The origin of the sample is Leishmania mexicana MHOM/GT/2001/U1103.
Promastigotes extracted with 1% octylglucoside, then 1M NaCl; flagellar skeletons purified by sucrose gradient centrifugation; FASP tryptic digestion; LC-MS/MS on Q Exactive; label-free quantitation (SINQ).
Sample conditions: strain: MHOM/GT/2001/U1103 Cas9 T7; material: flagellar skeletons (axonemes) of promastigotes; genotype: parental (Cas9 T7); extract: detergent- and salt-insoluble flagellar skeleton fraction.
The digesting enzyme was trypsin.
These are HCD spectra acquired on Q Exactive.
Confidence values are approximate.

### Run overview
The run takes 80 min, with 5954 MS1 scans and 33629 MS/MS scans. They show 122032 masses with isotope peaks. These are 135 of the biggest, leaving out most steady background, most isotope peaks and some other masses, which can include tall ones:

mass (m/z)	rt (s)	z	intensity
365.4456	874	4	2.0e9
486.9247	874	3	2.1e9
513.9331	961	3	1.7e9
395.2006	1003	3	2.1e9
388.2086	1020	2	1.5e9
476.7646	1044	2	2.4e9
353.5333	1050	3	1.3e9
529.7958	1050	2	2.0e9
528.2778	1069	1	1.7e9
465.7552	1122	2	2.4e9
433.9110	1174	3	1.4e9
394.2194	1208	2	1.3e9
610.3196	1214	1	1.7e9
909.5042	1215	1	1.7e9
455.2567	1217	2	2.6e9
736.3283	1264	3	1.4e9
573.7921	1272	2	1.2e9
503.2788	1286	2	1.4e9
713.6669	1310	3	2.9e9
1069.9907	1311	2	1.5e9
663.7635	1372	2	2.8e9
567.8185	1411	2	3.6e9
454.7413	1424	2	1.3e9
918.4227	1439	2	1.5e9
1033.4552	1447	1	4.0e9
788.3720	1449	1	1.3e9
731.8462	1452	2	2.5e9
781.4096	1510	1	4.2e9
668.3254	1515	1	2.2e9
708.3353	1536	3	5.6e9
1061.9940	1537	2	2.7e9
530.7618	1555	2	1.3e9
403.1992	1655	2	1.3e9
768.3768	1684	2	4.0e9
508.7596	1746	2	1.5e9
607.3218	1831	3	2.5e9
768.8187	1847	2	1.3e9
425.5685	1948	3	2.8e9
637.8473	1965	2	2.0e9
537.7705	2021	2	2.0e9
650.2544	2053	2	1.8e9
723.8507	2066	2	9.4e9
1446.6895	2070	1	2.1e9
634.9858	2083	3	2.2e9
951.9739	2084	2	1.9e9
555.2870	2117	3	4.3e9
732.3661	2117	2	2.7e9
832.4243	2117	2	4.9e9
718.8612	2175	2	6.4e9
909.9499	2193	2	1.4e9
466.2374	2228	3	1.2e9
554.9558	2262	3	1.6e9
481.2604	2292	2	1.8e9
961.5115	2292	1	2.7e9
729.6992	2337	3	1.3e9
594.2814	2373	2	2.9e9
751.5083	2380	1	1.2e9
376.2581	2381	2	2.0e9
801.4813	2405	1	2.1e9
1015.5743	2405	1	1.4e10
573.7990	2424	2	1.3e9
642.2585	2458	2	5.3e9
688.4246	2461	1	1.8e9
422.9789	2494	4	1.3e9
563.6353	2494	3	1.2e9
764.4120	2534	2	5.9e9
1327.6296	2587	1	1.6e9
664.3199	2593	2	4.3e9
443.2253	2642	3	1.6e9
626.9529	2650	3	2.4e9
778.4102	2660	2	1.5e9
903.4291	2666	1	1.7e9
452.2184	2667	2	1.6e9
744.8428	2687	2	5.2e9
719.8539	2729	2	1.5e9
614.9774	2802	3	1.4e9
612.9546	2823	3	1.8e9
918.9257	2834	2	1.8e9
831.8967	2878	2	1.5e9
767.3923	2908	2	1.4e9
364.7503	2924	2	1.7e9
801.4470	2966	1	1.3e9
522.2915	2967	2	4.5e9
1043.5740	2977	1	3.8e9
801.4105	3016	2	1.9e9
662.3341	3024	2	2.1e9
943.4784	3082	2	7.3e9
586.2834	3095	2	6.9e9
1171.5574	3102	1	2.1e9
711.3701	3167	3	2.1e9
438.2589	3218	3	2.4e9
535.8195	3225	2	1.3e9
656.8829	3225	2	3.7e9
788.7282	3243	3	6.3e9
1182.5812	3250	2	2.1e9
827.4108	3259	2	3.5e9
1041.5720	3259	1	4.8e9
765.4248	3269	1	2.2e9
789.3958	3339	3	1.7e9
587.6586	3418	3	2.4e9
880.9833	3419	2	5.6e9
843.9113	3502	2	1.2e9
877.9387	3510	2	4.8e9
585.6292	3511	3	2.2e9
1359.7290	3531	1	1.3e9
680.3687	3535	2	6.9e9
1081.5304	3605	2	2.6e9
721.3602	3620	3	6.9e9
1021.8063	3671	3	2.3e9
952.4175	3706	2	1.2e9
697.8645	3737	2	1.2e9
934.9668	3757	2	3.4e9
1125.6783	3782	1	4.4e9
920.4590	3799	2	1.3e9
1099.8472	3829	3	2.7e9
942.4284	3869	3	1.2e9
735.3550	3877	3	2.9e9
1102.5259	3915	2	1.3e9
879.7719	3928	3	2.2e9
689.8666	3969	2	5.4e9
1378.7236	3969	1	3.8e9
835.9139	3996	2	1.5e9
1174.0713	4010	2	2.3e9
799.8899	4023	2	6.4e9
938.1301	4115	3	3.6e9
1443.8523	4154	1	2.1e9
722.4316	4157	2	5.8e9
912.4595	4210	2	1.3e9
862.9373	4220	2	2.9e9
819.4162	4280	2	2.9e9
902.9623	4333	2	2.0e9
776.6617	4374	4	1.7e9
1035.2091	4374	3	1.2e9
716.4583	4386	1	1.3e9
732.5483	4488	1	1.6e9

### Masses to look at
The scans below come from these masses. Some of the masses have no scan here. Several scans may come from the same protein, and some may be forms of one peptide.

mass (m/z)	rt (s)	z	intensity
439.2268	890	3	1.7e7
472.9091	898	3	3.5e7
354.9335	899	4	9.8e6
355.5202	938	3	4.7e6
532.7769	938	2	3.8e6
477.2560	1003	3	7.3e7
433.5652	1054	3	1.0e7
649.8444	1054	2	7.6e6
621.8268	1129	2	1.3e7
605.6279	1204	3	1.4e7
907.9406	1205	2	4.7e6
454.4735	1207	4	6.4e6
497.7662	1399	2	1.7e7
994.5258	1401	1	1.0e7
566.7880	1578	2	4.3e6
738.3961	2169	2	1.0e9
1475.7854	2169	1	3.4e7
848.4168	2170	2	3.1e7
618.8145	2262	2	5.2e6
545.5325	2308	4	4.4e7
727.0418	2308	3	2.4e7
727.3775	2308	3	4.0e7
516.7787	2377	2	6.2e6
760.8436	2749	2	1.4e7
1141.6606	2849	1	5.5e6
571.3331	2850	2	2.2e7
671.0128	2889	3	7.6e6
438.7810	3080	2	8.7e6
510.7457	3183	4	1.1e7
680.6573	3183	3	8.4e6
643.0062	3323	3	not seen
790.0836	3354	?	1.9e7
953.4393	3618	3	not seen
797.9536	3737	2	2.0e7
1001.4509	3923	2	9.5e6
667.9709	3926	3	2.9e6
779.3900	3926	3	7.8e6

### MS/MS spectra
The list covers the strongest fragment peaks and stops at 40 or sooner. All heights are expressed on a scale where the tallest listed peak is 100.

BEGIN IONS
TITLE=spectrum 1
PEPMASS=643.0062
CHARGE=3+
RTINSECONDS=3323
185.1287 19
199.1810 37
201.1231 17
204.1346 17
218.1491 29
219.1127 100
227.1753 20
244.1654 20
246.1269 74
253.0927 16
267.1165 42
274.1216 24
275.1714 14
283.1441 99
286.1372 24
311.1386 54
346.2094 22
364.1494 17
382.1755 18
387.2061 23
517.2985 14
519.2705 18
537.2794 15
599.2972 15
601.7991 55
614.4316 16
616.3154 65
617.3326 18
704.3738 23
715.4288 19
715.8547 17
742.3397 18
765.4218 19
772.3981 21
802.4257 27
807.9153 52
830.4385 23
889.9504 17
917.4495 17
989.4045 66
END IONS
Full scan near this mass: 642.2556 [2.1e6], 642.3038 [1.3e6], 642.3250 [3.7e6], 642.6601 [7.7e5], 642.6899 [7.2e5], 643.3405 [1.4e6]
Labelled peaks:
218.1491	y2+
517.2985	y5+
715.4288	y7+
274.1216	b2+
387.2061	b3+
201.1231	y2-NH3+
246.1269	a2+
Proposed peptides:
- C[Carbamidomethyl]ILLHDASEATVVDAIAK picked at isotope +1 (60%)
Protein: ATP-dependent RNA helicase (LMXM_21_0610, E9AV28), if the peptide is right

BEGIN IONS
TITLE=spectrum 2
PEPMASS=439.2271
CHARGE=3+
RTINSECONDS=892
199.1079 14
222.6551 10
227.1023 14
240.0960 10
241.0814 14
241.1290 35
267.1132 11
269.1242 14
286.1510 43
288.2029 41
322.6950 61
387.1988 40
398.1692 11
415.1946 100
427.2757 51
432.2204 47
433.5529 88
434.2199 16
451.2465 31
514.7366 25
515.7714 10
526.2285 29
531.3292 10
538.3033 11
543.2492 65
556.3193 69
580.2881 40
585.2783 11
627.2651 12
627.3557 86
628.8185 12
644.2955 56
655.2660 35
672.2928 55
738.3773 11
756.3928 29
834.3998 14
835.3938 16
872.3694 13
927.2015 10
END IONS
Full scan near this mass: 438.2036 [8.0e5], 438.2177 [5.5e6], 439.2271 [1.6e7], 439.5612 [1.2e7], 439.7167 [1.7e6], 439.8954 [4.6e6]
Labelled peaks:
288.2029	y2+
222.6551	y3++
322.6950	y5++
451.2465	y7++
515.7714	y8++
580.2881	y9++
286.1510	b2+
415.1946	b3+
543.2492	b4+
672.2928	b5+
872.3694	b7+
514.7366	b8++
427.2757	y3-NH3+
556.3193	y4-NH3+
627.3557	y5-NH3+
756.3928	y6-NH3+
269.1242	b2-NH3+
398.1692	b3-NH3+
526.2285	b4-NH3+
655.2660	b5-NH3+
387.1988	a3+
644.2955	a5+
433.5529	p-NH3+++
Proposed peptides:
- REEQEAERLR (99%)
Protein: Uncharacterized protein (LMXM_36_3300, E9ATA9)

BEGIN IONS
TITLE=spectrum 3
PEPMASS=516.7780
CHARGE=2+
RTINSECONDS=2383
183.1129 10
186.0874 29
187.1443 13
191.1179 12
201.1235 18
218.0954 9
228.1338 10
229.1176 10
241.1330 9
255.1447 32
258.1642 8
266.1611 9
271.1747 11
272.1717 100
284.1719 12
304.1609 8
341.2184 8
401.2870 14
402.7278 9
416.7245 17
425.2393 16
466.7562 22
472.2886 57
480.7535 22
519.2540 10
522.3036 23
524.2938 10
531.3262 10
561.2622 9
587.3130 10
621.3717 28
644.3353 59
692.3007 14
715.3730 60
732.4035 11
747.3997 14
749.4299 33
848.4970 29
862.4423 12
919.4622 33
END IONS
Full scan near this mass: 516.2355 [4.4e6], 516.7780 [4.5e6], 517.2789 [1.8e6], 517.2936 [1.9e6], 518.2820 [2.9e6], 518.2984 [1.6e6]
Labelled peaks:
272.1717	y2+
472.2886	y4+
587.3130	y5+
644.3353	y6+
715.3730	y7+
862.4423	y8+
919.4622	y9+
561.2622	b6+
255.1447	y2-NH3+
183.1129	internal-TV-H2O
201.1235	internal-TV
Proposed peptides:
- LGFAGDTVPR (99%)
Protein: Actin-like protein (LMXM_15_1330, E9AQC5)
Likely co-fragmented peptide: GQVQVFTVR (2+), giving b2+ 186.0874, y4+ 522.3036, y5+ 621.3717, y6+ 749.4299, y7+ 848.4970

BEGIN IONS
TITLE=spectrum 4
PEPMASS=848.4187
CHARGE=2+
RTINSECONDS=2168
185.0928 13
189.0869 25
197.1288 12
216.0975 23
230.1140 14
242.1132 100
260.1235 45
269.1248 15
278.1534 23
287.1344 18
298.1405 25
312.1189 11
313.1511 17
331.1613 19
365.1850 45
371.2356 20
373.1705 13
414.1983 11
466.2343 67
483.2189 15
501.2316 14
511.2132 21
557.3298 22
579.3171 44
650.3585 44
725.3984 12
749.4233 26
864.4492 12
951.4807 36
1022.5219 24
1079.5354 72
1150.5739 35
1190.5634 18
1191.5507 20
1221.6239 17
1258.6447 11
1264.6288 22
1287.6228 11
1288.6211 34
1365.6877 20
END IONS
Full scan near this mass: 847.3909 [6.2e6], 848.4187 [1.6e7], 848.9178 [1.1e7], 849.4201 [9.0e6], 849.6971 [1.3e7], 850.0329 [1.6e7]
Labelled peaks:
278.1534	y2+
365.1850	y3+
466.2343	y4+
579.3171	y5+
650.3585	y6+
749.4233	y7+
864.4492	y8+
951.4807	y9+
1022.5219	y10+
1079.5354	y11+
1150.5739	y12+
1264.6288	y13+
189.0869	b2+
260.1235	b3+
331.1613	b4+
242.1132	b3-H2O+
313.1511	b4-H2O+
414.1983	b5-H2O+
216.0975	internal-TN
230.1140	internal-SAA
269.1248	internal-ATN-H2O
287.1344	internal-ATN
373.1705	internal-ASDV
Proposed peptides:
- TSAATNAGASDVALTSMK (99%)
Protein: ATP-dependent RNA helicase (LMXM_21_0610, E9AV28)

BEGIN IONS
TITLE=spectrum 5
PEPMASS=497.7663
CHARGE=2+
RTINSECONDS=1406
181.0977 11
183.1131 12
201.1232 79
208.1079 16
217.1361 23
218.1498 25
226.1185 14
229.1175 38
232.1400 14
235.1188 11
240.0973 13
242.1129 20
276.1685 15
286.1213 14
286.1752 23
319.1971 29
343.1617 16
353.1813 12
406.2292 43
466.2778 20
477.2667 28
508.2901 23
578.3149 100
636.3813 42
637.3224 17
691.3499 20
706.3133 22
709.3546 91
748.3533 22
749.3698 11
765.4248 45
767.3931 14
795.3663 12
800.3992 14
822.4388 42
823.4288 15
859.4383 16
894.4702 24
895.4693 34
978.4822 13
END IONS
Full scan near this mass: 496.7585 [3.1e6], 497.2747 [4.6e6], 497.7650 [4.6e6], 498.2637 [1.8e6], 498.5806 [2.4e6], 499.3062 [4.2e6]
Labelled peaks:
218.1498	y2+
319.1971	y3+
406.2292	y4+
477.2667	y5+
578.3149	y6+
709.3546	y7+
822.4388	y8+
286.1752	b3+
201.1232	y2-NH3+
691.3499	y7-H2O+
Proposed peptides:
- TALMTASTAK (99%)
Protein: ATP-dependent RNA helicase (LMXM_21_0610, E9AV28)

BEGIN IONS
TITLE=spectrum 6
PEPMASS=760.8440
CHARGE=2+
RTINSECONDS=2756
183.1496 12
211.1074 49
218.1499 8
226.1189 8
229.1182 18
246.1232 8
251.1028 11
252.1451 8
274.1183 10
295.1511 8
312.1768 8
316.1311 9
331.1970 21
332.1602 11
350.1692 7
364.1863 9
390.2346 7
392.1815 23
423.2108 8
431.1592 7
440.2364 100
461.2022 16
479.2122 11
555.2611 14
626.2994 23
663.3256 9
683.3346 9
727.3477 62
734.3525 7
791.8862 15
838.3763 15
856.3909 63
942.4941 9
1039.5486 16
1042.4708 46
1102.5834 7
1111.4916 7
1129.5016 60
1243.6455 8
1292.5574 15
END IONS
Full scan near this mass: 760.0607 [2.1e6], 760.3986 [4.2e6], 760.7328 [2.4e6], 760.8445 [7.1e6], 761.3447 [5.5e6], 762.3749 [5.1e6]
Labelled peaks:
312.1768	y2+
440.2364	y4+
555.2611	y5+
626.2994	y6+
727.3477	y7+
856.3909	y8+
1042.4708	y9+
1129.5016	y10+
1292.5574	y11+
229.1182	b2+
392.1815	b3+
479.2122	b4+
295.1511	y2-NH3+
423.2108	y4-NH3+
838.3763	y8-H2O+
1111.4916	y10-H2O+
211.1074	b2-H2O+
461.2022	b4-H2O+
364.1863	a3+
246.1232	internal-SW-CO
251.1028	internal-YS
274.1183	internal-SW
316.1311	internal-WE
332.1602	internal-VYS-H2O
350.1692	internal-VYS
Proposed peptides:
- [Acetyl]-SVYSWETADGAHR (99%)
Protein: ATP-dependent RNA helicase (LMXM_21_0610, E9AV28)

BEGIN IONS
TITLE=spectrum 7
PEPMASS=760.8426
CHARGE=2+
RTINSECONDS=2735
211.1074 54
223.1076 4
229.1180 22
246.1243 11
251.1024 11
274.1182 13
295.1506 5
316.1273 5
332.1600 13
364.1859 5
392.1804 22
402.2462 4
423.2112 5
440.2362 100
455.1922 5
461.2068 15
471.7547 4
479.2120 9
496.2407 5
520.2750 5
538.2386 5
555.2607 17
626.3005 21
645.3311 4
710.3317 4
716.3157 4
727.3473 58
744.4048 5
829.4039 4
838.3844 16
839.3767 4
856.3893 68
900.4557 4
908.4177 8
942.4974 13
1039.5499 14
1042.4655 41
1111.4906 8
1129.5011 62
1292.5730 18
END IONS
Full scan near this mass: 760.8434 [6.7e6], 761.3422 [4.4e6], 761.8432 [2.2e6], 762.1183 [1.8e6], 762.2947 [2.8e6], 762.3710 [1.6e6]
The same precursor as scan 6 and at about the same time. Shared peaks include that scan's y4+, y5+, y6+, y7+, y8+, y9+, y10+ and y11+.
Labelled peaks:
440.2362	y4+
555.2607	y5+
626.3005	y6+
727.3473	y7+
856.3893	y8+
1042.4655	y9+
1129.5011	y10+
1292.5730	y11+
229.1180	b2+
392.1804	b3+
479.2120	b4+
295.1506	y2-NH3+
423.2112	y4-NH3+
538.2386	y5-NH3+
838.3844	y8-H2O+
1111.4906	y10-H2O+
211.1074	b2-H2O+
461.2068	b4-H2O+
364.1859	a3+
223.1076	internal-YS-CO
246.1243	internal-SW-CO
251.1024	internal-YS
274.1182	internal-SW
316.1273	internal-WE
Proposed peptides:
- [Acetyl]-SVYSWETADGAHR (99%)
Protein: ATP-dependent RNA helicase (LMXM_21_0610, E9AV28)

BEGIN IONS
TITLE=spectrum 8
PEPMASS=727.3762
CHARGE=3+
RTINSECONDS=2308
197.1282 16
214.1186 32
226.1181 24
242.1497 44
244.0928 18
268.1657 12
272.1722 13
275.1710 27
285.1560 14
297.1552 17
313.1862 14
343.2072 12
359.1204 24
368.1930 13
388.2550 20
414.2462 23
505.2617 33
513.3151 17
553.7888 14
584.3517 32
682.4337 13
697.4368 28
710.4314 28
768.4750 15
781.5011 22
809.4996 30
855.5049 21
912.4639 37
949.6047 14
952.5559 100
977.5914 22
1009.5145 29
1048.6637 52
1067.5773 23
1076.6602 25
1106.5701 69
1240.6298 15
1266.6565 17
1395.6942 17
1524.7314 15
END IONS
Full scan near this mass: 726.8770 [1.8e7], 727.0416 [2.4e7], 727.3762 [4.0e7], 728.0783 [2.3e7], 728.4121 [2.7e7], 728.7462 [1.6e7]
Labelled peaks:
275.1710	y3+
388.2550	y4+
1266.6565	y12+
1395.6942	y13+
1524.7314	y14+
242.1497	b3+
313.1862	b4+
Proposed peptides:
- VAAAATAVEEAEAQRDAHLAGK picked at isotope +1 (90%)
Protein: ATP-dependent RNA helicase (LMXM_21_0610, E9AV28)

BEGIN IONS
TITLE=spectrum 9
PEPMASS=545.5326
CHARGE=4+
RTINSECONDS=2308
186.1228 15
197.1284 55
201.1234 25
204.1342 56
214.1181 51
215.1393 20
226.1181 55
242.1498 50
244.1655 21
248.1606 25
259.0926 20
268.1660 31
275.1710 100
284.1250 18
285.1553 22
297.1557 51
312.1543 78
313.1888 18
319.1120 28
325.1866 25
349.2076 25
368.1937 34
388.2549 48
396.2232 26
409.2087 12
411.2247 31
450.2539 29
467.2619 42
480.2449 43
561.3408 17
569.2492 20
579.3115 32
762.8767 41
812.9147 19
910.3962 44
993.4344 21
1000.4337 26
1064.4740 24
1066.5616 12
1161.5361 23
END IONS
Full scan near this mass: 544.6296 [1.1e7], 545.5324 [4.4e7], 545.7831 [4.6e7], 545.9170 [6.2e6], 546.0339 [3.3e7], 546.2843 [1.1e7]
Labelled peaks:
204.1342	y2+
275.1710	y3+
388.2549	y4+
762.8767	y14++
242.1498	b3+
313.1888	b4+
186.1228	y2-H2O+
467.2619	b6-H2O+
214.1181	internal-AAA
285.1553	internal-AAAA
Proposed peptides:
- VAAAATAVEEAEAQRDAHLAGK (90%)
Protein: ATP-dependent RNA helicase (LMXM_21_0610, E9AV28)

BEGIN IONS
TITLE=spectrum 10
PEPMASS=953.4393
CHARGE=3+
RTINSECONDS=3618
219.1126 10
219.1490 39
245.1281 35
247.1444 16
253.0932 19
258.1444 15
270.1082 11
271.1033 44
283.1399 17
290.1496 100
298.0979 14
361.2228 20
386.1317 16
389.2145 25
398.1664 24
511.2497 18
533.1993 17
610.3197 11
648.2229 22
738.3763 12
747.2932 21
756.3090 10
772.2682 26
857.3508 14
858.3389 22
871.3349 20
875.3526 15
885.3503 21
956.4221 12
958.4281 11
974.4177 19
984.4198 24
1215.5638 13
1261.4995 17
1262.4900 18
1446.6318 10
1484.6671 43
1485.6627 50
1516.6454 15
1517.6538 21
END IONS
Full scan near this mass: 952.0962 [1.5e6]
Labelled peaks: none made
Proposed peptides: no reliable match

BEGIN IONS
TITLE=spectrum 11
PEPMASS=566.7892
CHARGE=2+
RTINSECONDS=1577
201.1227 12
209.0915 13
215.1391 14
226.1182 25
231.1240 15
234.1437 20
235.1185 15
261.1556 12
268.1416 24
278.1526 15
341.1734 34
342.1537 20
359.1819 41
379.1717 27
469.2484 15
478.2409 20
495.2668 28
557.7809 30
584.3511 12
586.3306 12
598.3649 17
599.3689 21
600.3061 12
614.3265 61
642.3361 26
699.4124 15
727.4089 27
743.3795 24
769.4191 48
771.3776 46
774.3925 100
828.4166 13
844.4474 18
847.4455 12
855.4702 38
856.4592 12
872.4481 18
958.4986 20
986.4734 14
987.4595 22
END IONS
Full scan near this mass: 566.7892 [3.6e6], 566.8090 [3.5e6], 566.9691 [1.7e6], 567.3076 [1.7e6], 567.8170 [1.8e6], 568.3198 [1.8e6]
Labelled peaks:
261.1556	y2+
268.1416	b2+
495.2668	b4+
642.3361	b5+
771.3776	b6+
986.4734	b8+
379.1717	b3-NH3+
478.2409	b4-NH3+
743.3795	a6+
557.7809	p-H2O++
Proposed peptides:
- [Gln->pyro-Glu]-QRQVFETNK (99%)
Protein: Uncharacterized protein (LMXM_36_3300, E9ATA9)

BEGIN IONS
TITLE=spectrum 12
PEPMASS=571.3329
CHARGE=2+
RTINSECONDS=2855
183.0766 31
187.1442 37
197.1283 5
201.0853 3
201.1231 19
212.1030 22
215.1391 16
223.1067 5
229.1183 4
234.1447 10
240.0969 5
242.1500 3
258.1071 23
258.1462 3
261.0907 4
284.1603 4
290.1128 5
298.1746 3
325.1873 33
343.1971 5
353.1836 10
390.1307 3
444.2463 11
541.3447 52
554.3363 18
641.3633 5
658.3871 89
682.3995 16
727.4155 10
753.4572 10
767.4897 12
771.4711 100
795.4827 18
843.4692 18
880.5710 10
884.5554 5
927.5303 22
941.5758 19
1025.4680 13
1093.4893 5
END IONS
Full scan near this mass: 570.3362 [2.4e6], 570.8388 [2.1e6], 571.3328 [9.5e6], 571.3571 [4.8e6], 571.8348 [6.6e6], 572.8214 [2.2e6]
Labelled peaks:
658.3871	y6+
771.4711	y7+
884.5554	y8+
941.5758	y9+
201.0853	b2+
258.1071	b3+
641.3633	y6-NH3+
753.4572	y7-H2O+
183.0766	b2-H2O+
240.0969	b3-H2O+
353.1836	b4-H2O+
201.1231	internal-IS
242.1500	internal-AGI
298.1746	internal-ISP
Proposed peptides:
- EAGIISPSLVR (90%)
Protein: ATP-dependent RNA helicase (LMXM_21_0610, E9AV28)

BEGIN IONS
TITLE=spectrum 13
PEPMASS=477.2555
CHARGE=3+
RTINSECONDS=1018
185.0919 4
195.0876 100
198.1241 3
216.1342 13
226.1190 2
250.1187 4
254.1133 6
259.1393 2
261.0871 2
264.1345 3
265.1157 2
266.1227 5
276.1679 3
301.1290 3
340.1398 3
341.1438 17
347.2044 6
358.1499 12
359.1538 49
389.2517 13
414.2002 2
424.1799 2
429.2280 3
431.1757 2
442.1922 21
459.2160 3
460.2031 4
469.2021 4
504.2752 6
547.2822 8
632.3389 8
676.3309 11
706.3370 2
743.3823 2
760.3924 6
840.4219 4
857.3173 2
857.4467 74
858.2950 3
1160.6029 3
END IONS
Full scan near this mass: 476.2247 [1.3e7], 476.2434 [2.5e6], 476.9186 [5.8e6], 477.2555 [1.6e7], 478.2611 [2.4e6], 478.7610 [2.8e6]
Labelled peaks:
276.1679	y2+
389.2517	y3+
504.2752	y4+
632.3389	y5+
760.3924	y6+
857.4467	y7+
429.2280	y7++
259.1393	y2-NH3+
743.3823	y6-NH3+
840.4219	y7-NH3+
469.2021	internal-PQQD
Proposed peptides:
- TAPSSKPQQDLTR picked at isotope +1 (99%)
Protein: Uncharacterized protein (LMXM_36_3300, E9ATA9)

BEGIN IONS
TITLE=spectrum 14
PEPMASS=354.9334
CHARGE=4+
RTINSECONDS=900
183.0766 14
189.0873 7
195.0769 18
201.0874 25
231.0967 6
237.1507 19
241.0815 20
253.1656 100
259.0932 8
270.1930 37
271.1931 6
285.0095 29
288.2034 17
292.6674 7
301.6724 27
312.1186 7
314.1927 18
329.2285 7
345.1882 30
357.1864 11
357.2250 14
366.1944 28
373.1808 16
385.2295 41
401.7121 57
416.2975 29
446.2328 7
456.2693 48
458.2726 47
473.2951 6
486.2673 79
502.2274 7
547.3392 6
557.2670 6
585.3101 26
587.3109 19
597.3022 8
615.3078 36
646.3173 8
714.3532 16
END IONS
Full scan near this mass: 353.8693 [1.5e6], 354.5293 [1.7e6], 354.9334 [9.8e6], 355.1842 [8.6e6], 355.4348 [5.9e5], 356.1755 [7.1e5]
Labelled peaks:
473.2951	y4+
237.1507	y4++
301.6724	y5++
366.1944	y6++
401.7121	y7++
270.1930	b2+
357.2250	b3+
486.2673	b4+
615.3078	b5+
314.1927	y2-NH3+
385.2295	y3-NH3+
456.2693	y4-NH3+
585.3101	y5-NH3+
292.6674	y5-H2O++
714.3532	y6-NH3+
357.1864	y6-H2O++
253.1656	b2-NH3+
597.3022	b5-H2O+
329.2285	a3+
458.2726	a4+
183.0766	internal-EA-H2O
201.0874	internal-EA
231.0967	internal-EE-CO
241.0815	internal-EE-H2O
259.0932	internal-EE
373.1808	internal-RSE
502.2274	internal-RSEE
Proposed peptides:
- LRSEEAEEAARR (90%)
Protein: Uncharacterized protein (LMXM_36_3300, E9ATA9)

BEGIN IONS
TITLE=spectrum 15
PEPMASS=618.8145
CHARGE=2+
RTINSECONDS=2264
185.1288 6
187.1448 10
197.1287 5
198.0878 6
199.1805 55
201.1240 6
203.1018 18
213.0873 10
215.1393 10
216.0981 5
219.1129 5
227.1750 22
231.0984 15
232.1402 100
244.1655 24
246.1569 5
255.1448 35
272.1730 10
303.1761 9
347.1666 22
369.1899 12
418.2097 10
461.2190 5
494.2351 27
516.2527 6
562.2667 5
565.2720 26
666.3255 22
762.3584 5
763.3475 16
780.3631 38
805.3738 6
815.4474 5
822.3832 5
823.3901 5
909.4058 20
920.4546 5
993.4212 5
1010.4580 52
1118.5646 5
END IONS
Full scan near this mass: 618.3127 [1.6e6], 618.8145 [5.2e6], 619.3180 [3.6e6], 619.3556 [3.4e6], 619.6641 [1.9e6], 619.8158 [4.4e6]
Labelled peaks:
232.1402	y2+
347.1666	y3+
494.2351	y4+
565.2720	y5+
666.3255	y6+
780.3631	y7+
909.4058	y8+
1010.4580	y9+
562.2667	y10++
227.1750	b2+
762.3584	y7-H2O+
993.4212	y9-NH3+
199.1805	a2+
187.1448	internal-LT-CO
197.1287	internal-LT-H2O
198.0878	internal-NT-H2O
203.1018	internal-TE-CO
213.0873	internal-TE-H2O
215.1393	internal-LT
216.0981	internal-NT
219.1129	internal-AF
231.0984	internal-TE
Proposed peptides:
- LLTENTAFN[Deamidated]GR (99%)
Protein: ATP-dependent RNA helicase (LMXM_21_0610, E9AV28)

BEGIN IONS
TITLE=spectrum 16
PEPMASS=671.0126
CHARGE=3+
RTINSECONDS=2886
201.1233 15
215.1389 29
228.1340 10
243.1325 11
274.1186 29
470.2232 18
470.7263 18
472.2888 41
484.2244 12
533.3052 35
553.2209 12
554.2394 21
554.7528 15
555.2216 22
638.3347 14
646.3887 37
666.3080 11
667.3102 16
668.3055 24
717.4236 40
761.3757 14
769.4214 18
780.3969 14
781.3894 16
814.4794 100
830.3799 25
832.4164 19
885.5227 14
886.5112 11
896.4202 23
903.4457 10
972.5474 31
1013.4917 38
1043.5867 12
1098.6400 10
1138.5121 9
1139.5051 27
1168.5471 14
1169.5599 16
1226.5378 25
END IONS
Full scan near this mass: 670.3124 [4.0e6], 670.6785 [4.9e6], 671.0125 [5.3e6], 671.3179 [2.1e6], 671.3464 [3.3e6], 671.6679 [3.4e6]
Labelled peaks:
533.3052	y5+
646.3887	y6+
717.4236	y7+
814.4794	y8+
885.5227	y9+
972.5474	y10+
1043.5867	y11+
830.3799	b7+
484.2244	b8++
274.1186	a2+
201.1233	internal-LS
215.1389	internal-TL
Proposed peptides:
- DWDLRGSHASAPALSTLGR picked at isotope +1 (90%)
Protein: Uncharacterized protein (LMXM_36_3300, E9ATA9)

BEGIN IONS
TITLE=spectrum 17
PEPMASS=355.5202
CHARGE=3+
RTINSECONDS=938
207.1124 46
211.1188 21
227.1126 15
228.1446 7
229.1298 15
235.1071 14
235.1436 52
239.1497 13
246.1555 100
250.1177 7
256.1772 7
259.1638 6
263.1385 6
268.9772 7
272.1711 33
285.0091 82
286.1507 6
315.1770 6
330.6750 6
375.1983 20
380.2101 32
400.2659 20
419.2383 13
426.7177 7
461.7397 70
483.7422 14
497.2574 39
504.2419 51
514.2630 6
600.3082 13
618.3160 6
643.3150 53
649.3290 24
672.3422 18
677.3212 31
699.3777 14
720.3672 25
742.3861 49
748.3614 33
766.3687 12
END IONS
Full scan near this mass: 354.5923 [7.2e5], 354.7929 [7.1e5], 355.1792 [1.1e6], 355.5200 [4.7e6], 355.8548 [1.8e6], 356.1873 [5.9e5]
Labelled peaks:
246.1555	y2+
375.1983	y3+
504.2419	y4+
330.6750	y5++
380.2101	y6++
461.7397	y7++
497.2574	y8++
228.1446	y2-H2O+
229.1298	y2-NH3+
643.3150	y5-NH3+
742.3861	y6-NH3+
672.3422	b6-H2O+
207.1124	internal-AY-CO
235.1071	internal-AY
235.1436	internal-YV-CO
256.1772	internal-VR
263.1385	internal-YV
286.1507	internal-RE
419.2383	internal-YVR
514.2630	internal-VREE
Proposed peptides:
- AAYVREEAR (99%)
Protein: Uncharacterized protein (LMXM_36_3300, E9ATA9)

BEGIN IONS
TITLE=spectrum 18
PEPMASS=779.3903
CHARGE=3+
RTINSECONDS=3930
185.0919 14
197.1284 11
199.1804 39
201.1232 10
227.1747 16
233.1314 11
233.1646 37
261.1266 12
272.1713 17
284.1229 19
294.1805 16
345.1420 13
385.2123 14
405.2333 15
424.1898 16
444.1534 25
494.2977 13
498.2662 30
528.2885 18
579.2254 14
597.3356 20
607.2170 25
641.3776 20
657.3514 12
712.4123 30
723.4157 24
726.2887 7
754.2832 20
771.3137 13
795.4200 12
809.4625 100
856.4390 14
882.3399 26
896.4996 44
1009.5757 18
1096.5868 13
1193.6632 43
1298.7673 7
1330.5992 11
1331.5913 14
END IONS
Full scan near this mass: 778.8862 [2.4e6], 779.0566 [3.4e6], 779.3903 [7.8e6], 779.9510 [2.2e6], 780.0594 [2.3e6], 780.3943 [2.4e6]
Labelled peaks:
272.1713	y2+
528.2885	y4+
641.3776	y5+
712.4123	y6+
809.4625	y7+
405.2333	y7++
896.4996	y8+
1009.5757	y9+
1193.6632	y11+
597.3356	y11++
233.1646	a2+
185.0919	internal-PS
201.1232	internal-SL
284.1229	internal-PGE
444.1534	internal-PGEC[Carbamidomethyl]
607.2170	internal-PGEC[Carbamidomethyl]Y
754.2832	internal-PGEC[Carbamidomethyl]YF
Proposed peptides:
- FIPGEC[Carbamidomethyl]YFQPSLSPALQQPR picked at isotope +1 (90%)
Protein: Actin-like protein (LMXM_15_1330, E9AQC5)

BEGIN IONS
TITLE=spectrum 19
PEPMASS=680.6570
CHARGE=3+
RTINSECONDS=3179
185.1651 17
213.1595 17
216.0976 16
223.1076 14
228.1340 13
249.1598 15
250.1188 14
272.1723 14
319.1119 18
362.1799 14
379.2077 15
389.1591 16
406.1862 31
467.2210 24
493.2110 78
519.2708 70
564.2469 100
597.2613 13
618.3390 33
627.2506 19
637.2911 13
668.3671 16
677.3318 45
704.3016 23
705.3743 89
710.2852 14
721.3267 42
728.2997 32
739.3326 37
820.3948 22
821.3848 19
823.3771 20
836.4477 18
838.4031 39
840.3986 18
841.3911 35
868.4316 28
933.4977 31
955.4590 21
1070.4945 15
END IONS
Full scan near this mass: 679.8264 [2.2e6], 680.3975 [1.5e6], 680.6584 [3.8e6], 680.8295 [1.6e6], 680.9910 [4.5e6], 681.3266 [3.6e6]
Labelled peaks:
406.1862	y3+
519.2708	y4+
618.3390	y5+
705.3743	y6+
868.4316	y7+
955.4590	y8+
1070.4945	y9+
467.2210	b4+
627.2506	b5+
728.2997	b6+
841.3911	b7+
389.1591	y3-NH3+
710.2852	b6-H2O+
823.3771	b7-H2O+
Proposed peptides:
- DTLHC[Carbamidomethyl]TLQDSYSVLC[Carbamidomethyl]AR picked at isotope +1 (90%)
Protein: Uncharacterized protein (LMXM_36_3300, E9ATA9)

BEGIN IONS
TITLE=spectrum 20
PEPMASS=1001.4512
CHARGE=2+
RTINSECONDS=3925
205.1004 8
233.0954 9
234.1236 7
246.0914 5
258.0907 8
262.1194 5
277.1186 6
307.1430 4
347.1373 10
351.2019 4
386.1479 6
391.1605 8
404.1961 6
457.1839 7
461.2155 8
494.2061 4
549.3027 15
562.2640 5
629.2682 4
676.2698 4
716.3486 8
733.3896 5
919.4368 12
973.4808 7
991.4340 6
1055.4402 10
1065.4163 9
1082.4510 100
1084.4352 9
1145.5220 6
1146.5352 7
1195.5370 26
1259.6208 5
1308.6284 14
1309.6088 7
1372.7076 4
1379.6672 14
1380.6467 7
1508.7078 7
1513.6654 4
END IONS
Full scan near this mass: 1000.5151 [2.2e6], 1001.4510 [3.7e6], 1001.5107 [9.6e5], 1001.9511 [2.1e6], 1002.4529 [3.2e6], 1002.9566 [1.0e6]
Labelled peaks:
1082.4510	y8+
1195.5370	y9+
1308.6284	y10+
1379.6672	y11+
1508.7078	y12+
233.0954	b2+
347.1373	b3+
494.2061	b4+
1065.4163	y8-NH3+
676.2698	b6-H2O+
205.1004	a2+
234.1236	internal-NF-CO
246.0914	internal-MN
258.0907	internal-PC[Carbamidomethyl]
262.1194	internal-NF
277.1186	internal-FE
386.1479	internal-PC[Carbamidomethyl]Q
391.1605	internal-NFE
457.1839	internal-PC[Carbamidomethyl]QA
Proposed peptides:
- TMNFEALLPC[Carbamidomethyl]QAQC[Carbamidomethyl]YR (90%)
Protein: ATP-dependent RNA helicase (LMXM_21_0610, E9AV28)

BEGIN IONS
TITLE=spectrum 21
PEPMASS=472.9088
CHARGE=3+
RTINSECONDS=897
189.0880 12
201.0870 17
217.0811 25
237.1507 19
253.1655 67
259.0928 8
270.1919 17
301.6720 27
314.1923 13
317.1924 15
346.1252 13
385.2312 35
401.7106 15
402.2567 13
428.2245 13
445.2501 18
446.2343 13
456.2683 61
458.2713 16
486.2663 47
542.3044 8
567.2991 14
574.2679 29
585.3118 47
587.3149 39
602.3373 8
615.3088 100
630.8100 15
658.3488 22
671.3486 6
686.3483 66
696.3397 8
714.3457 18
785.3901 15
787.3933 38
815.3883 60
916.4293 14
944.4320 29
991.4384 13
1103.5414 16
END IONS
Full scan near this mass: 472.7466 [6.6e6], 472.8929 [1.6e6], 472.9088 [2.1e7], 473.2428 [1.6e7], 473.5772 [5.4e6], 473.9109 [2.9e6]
The same neutral mass as scan 14, in a different charge state and at about the same time. Recurring here: that scan's b2+, b4+, b5+, y4++, y5++ and y7++.
Labelled peaks:
402.2567	y3+
237.1507	y4++
602.3373	y5+
301.6720	y5++
401.7106	y7++
574.2679	y10++
270.1919	b2+
486.2663	b4+
615.3088	b5+
686.3483	b6+
815.3883	b7+
944.4320	b8+
314.1923	y2-NH3+
385.2312	y3-NH3+
456.2683	y4-NH3+
585.3118	y5-NH3+
714.3457	y6-NH3+
785.3901	y7-NH3+
253.1655	b2-NH3+
458.2713	a4+
587.3149	a5+
658.3488	a6+
787.3933	a7+
189.0880	internal-SE-CO
201.0870	internal-EA
217.0811	internal-SE
259.0928	internal-EE
346.1252	internal-SEE
428.2245	internal-EAAR
Proposed peptides:
- LRSEEAEEAARR (90%)
Protein: Uncharacterized protein (LMXM_36_3300, E9ATA9)

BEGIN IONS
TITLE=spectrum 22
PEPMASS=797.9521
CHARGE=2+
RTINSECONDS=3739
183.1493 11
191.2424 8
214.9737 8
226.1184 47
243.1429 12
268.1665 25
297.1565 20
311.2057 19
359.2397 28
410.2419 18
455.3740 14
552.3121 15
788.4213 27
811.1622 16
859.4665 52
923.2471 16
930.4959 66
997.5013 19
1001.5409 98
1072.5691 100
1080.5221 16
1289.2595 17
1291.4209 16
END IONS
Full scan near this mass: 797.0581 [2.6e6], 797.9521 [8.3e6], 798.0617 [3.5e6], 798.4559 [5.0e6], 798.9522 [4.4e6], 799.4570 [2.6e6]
Labelled peaks:
359.2397	y3+
788.4213	y8+
859.4665	y9+
930.4959	y10+
1001.5409	y11+
1072.5691	y12+
410.2419	b5+
226.1184	internal-GPA
268.1665	internal-LGP
Proposed peptides:
- ALGPALAAAAGVSADALR (90%)
Protein: ATP-dependent RNA helicase (LMXM_21_0610, E9AV28)

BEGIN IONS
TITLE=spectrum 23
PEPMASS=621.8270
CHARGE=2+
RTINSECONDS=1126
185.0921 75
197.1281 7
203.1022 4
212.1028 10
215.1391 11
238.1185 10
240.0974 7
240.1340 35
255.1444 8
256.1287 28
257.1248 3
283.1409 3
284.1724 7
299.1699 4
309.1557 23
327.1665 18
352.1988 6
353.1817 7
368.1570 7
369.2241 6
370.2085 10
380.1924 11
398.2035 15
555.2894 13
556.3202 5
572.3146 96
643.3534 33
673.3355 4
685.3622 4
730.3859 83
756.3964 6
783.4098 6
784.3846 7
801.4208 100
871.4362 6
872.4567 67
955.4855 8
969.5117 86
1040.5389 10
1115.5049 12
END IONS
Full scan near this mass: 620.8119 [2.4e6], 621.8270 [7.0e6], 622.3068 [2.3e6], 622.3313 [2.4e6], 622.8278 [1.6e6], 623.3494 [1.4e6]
Labelled peaks:
572.3146	y6+
643.3534	y7+
730.3859	y8+
801.4208	y9+
872.4567	y10+
969.5117	y11+
1040.5389	y12+
203.1022	b2+
555.2894	y6-NH3+
783.4098	y9-H2O+
185.0921	b2-H2O+
256.1287	b3-H2O+
353.1817	b4-H2O+
240.1340	internal-APA
327.1665	internal-PAAS
398.2035	internal-PAASA
Proposed peptides:
- TTAPAASAPSAAAR (99%)
Protein: Centrin (LMXM_33_2390, E9B525)

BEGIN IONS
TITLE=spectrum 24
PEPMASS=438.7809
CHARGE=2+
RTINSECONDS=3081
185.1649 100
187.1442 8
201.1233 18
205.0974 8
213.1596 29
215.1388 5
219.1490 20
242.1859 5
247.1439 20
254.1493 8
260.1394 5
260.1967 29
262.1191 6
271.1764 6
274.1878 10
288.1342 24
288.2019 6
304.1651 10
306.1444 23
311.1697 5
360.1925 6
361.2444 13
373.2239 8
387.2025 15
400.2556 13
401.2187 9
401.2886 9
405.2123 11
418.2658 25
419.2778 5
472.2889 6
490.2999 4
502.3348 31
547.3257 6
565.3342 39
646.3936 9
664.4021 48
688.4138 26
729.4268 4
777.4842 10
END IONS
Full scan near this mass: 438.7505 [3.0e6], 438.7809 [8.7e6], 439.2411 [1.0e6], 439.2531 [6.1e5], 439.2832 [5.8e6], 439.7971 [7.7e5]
Labelled peaks:
260.1967	y2+
361.2444	y3+
418.2658	y4+
565.3342	y5+
664.4021	y6+
777.4842	y7+
213.1596	b2+
242.1859	y2-H2O+
400.2556	y4-H2O+
201.1233	y4-NH3++
547.3257	y5-H2O+
646.3936	y6-H2O+
185.1649	a2+
187.1442	internal-TL-CO
205.0974	internal-FG
215.1388	internal-TL
219.1490	internal-VF-CO
247.1439	internal-VF
288.1342	internal-FGT-H2O
304.1651	internal-VFG
306.1444	internal-FGT
405.2123	internal-VFGT
Proposed peptides:
- VIVFGTLK (99%)
Protein: ATP-dependent RNA helicase (LMXM_21_0610, E9AV28)

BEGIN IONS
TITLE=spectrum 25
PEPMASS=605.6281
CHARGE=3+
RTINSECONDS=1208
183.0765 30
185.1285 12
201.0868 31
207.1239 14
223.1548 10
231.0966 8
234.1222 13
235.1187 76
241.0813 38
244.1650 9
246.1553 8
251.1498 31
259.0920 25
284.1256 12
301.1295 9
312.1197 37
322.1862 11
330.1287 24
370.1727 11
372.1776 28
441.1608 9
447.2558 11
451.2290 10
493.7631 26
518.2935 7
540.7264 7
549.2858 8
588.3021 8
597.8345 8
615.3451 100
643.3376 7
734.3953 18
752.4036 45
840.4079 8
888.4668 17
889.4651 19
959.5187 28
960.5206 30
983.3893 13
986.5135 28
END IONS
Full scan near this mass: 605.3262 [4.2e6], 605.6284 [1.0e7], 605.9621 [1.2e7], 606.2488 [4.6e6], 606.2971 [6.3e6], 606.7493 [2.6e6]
Labelled peaks:
447.2558	y4+
518.2935	y5+
615.3451	y6+
752.4036	y7+
889.4651	y8+
986.5135	y9+
493.7631	y9++
643.3376	y12++
201.0868	b2+
330.1287	b3+
734.3953	y7-H2O+
183.0765	b2-H2O+
312.1197	b3-H2O+
441.1608	b4-H2O+
185.1285	internal-AL
207.1239	internal-PH-CO
231.0966	internal-EE-CO
235.1187	internal-PH
241.0813	internal-EE-H2O
259.0920	internal-EE
284.1256	internal-ADP
370.1727	internal-PANS
372.1776	internal-PHH
Proposed peptides:
- EAEEALADPHHPANSVK (99%)
Protein: ATP-dependent RNA helicase (LMXM_21_0610, E9AV28)

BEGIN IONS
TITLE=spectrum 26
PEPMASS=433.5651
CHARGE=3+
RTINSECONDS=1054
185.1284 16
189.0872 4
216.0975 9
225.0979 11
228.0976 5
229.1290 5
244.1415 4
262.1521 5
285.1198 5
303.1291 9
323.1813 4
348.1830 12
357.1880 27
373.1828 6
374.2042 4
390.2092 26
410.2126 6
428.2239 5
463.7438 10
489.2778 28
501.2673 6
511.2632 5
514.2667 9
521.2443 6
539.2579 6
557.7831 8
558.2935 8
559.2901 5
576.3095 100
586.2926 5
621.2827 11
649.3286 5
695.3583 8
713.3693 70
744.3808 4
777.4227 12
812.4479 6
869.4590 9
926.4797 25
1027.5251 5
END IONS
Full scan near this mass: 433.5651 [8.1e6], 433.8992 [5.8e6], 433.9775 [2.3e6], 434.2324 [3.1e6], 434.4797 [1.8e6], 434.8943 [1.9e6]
Labelled peaks:
390.2092	y4+
489.2778	y5+
576.3095	y6+
713.3693	y7+
357.1880	y7++
869.4590	y9+
926.4797	y10+
463.7438	y10++
1027.5251	y11+
514.2667	y11++
557.7831	y12++
185.1284	b2+
229.1290	y2-NH3+
373.1828	y4-NH3+
558.2935	y6-H2O+
695.3583	y7-H2O+
348.1830	y7-H2O++
189.0872	internal-ST
216.0975	internal-TGG
225.0979	internal-HS
303.1291	internal-STGG
Proposed peptides:
- LASTGGVHSVGSAR (99%)
Protein: Actin-like protein (LMXM_15_1330, E9AQC5)

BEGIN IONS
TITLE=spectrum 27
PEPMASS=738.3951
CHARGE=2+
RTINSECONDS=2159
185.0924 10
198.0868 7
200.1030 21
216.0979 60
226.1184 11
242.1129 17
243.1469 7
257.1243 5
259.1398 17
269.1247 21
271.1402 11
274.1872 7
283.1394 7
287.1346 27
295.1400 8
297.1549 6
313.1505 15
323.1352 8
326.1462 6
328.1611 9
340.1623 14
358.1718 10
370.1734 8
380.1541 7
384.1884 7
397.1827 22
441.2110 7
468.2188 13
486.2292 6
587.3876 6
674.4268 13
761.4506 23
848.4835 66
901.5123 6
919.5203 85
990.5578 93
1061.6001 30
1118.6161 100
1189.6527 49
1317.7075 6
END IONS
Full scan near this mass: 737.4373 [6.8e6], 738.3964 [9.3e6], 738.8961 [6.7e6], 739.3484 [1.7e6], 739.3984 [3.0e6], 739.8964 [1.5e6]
Labelled peaks:
274.1872	y2+
587.3876	y5+
761.4506	y7+
848.4835	y8+
919.5203	y9+
990.5578	y10+
1061.6001	y11+
1118.6161	y12+
1189.6527	y13+
1317.7075	y15+
216.0979	b3+
287.1346	b4+
358.1718	b5+
486.2292	b7+
901.5123	y9-H2O+
198.0868	b3-H2O+
269.1247	b4-H2O+
340.1623	b5-H2O+
397.1827	b6-H2O+
468.2188	b7-H2O+
259.1398	a4+
200.1030	internal-AGA
257.1243	internal-GAAG
271.1402	internal-AGAA
Proposed peptides:
- SAGAAGAAASSSSLIVR (99%)
Protein: ATP-dependent RNA helicase (LMXM_21_0610, E9AV28)

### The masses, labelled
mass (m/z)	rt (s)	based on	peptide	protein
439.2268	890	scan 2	REEQEAERLR	Uncharacterized protein (E9ATA9)
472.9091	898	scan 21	LRSEEAEEAARR	Uncharacterized protein (E9ATA9)
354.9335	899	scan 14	LRSEEAEEAARR	Uncharacterized protein (E9ATA9)
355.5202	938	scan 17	AAYVREEAR	Uncharacterized protein (E9ATA9)
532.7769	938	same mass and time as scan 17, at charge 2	AAYVREEAR	Uncharacterized protein (E9ATA9)
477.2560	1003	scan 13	TAPSSKPQQDLTR picked at isotope +1	Uncharacterized protein (E9ATA9)
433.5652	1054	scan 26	LASTGGVHSVGSAR	Actin-like protein (E9AQC5)
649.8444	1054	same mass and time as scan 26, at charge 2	LASTGGVHSVGSAR	Actin-like protein (E9AQC5)
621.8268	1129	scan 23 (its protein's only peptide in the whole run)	TTAPAASAPSAAAR	Centrin (E9B525) (rests on one peptide)
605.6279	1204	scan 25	EAEEALADPHHPANSVK	ATP-dependent RNA helicase (E9AV28)
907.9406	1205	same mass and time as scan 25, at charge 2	EAEEALADPHHPANSVK	ATP-dependent RNA helicase (E9AV28)
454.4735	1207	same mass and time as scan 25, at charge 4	EAEEALADPHHPANSVK	ATP-dependent RNA helicase (E9AV28)
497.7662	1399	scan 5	TALMTASTAK	ATP-dependent RNA helicase (E9AV28)
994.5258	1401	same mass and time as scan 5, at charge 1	TALMTASTAK	ATP-dependent RNA helicase (E9AV28)
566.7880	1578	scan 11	[Gln->pyro-Glu]-QRQVFETNK	Uncharacterized protein (E9ATA9)
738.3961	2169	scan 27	SAGAAGAAASSSSLIVR	ATP-dependent RNA helicase (E9AV28)
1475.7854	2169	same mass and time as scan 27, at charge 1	SAGAAGAAASSSSLIVR	ATP-dependent RNA helicase (E9AV28)
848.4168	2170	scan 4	TSAATNAGASDVALTSMK	ATP-dependent RNA helicase (E9AV28)
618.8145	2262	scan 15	LLTENTAFN[Deamidated]GR	ATP-dependent RNA helicase (E9AV28)
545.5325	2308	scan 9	VAAAATAVEEAEAQRDAHLAGK	ATP-dependent RNA helicase (E9AV28)
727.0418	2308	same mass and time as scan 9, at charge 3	VAAAATAVEEAEAQRDAHLAGK	ATP-dependent RNA helicase (E9AV28)
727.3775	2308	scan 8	VAAAATAVEEAEAQRDAHLAGK picked at isotope +1	ATP-dependent RNA helicase (E9AV28)
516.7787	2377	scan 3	LGFAGDTVPR	Actin-like protein (E9AQC5)
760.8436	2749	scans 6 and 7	[Acetyl]-SVYSWETADGAHR	ATP-dependent RNA helicase (E9AV28)
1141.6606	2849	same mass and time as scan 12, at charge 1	EAGIISPSLVR	ATP-dependent RNA helicase (E9AV28)
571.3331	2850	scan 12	EAGIISPSLVR	ATP-dependent RNA helicase (E9AV28)
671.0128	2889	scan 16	DWDLRGSHASAPALSTLGR picked at isotope +1	Uncharacterized protein (E9ATA9)
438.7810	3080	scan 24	VIVFGTLK	ATP-dependent RNA helicase (E9AV28)
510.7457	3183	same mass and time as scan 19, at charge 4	DTLHC[Carbamidomethyl]TLQDSYSVLC[Carbamidomethyl]AR picked at isotope +1	Uncharacterized protein (E9ATA9)
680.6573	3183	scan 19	DTLHC[Carbamidomethyl]TLQDSYSVLC[Carbamidomethyl]AR picked at isotope +1	Uncharacterized protein (E9ATA9)
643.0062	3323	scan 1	C[Carbamidomethyl]ILLHDASEATVVDAIAK picked at isotope +1 (uncertain)	ATP-dependent RNA helicase (E9AV28), if the peptide is right
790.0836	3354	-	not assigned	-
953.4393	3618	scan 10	not assigned	-
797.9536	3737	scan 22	ALGPALAAAAGVSADALR	ATP-dependent RNA helicase (E9AV28)
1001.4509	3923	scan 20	TMNFEALLPC[Carbamidomethyl]QAQC[Carbamidomethyl]YR	ATP-dependent RNA helicase (E9AV28)
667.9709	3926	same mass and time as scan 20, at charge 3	TMNFEALLPC[Carbamidomethyl]QAQC[Carbamidomethyl]YR	ATP-dependent RNA helicase (E9AV28)
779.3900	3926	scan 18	FIPGEC[Carbamidomethyl]YFQPSLSPALQQPR picked at isotope +1	Actin-like protein (E9AQC5)

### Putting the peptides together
- Scans 2, 11, 13, 14, 16, 17, 19 and 21: 7 peptides of Uncharacterized protein (LMXM_36_3300, E9ATA9). These scans cover residues 224-236, 369-387, 412-428, 470-478, 578-587 and 639-659 of its 821 residues.
- Scans 3, 18 and 26: 3 peptides of Actin-like protein (LMXM_15_1330, E9AQC5). These scans cover residues 39-48, 294-313 and 380-393 of its 440 residues.
- Scans 4, 5, 6, 7, 8, 9, 12, 15, 20, 22, 24, 25 and 27: 11 peptides of ATP-dependent RNA helicase (LMXM_21_0610, E9AV28). These scans cover residues 2-14, 55-81, 86-101, 216-237, 286-296, 402-420, 461-477, 577-594 and 600-617 of its 690 residues. Scan 1 may belong here too.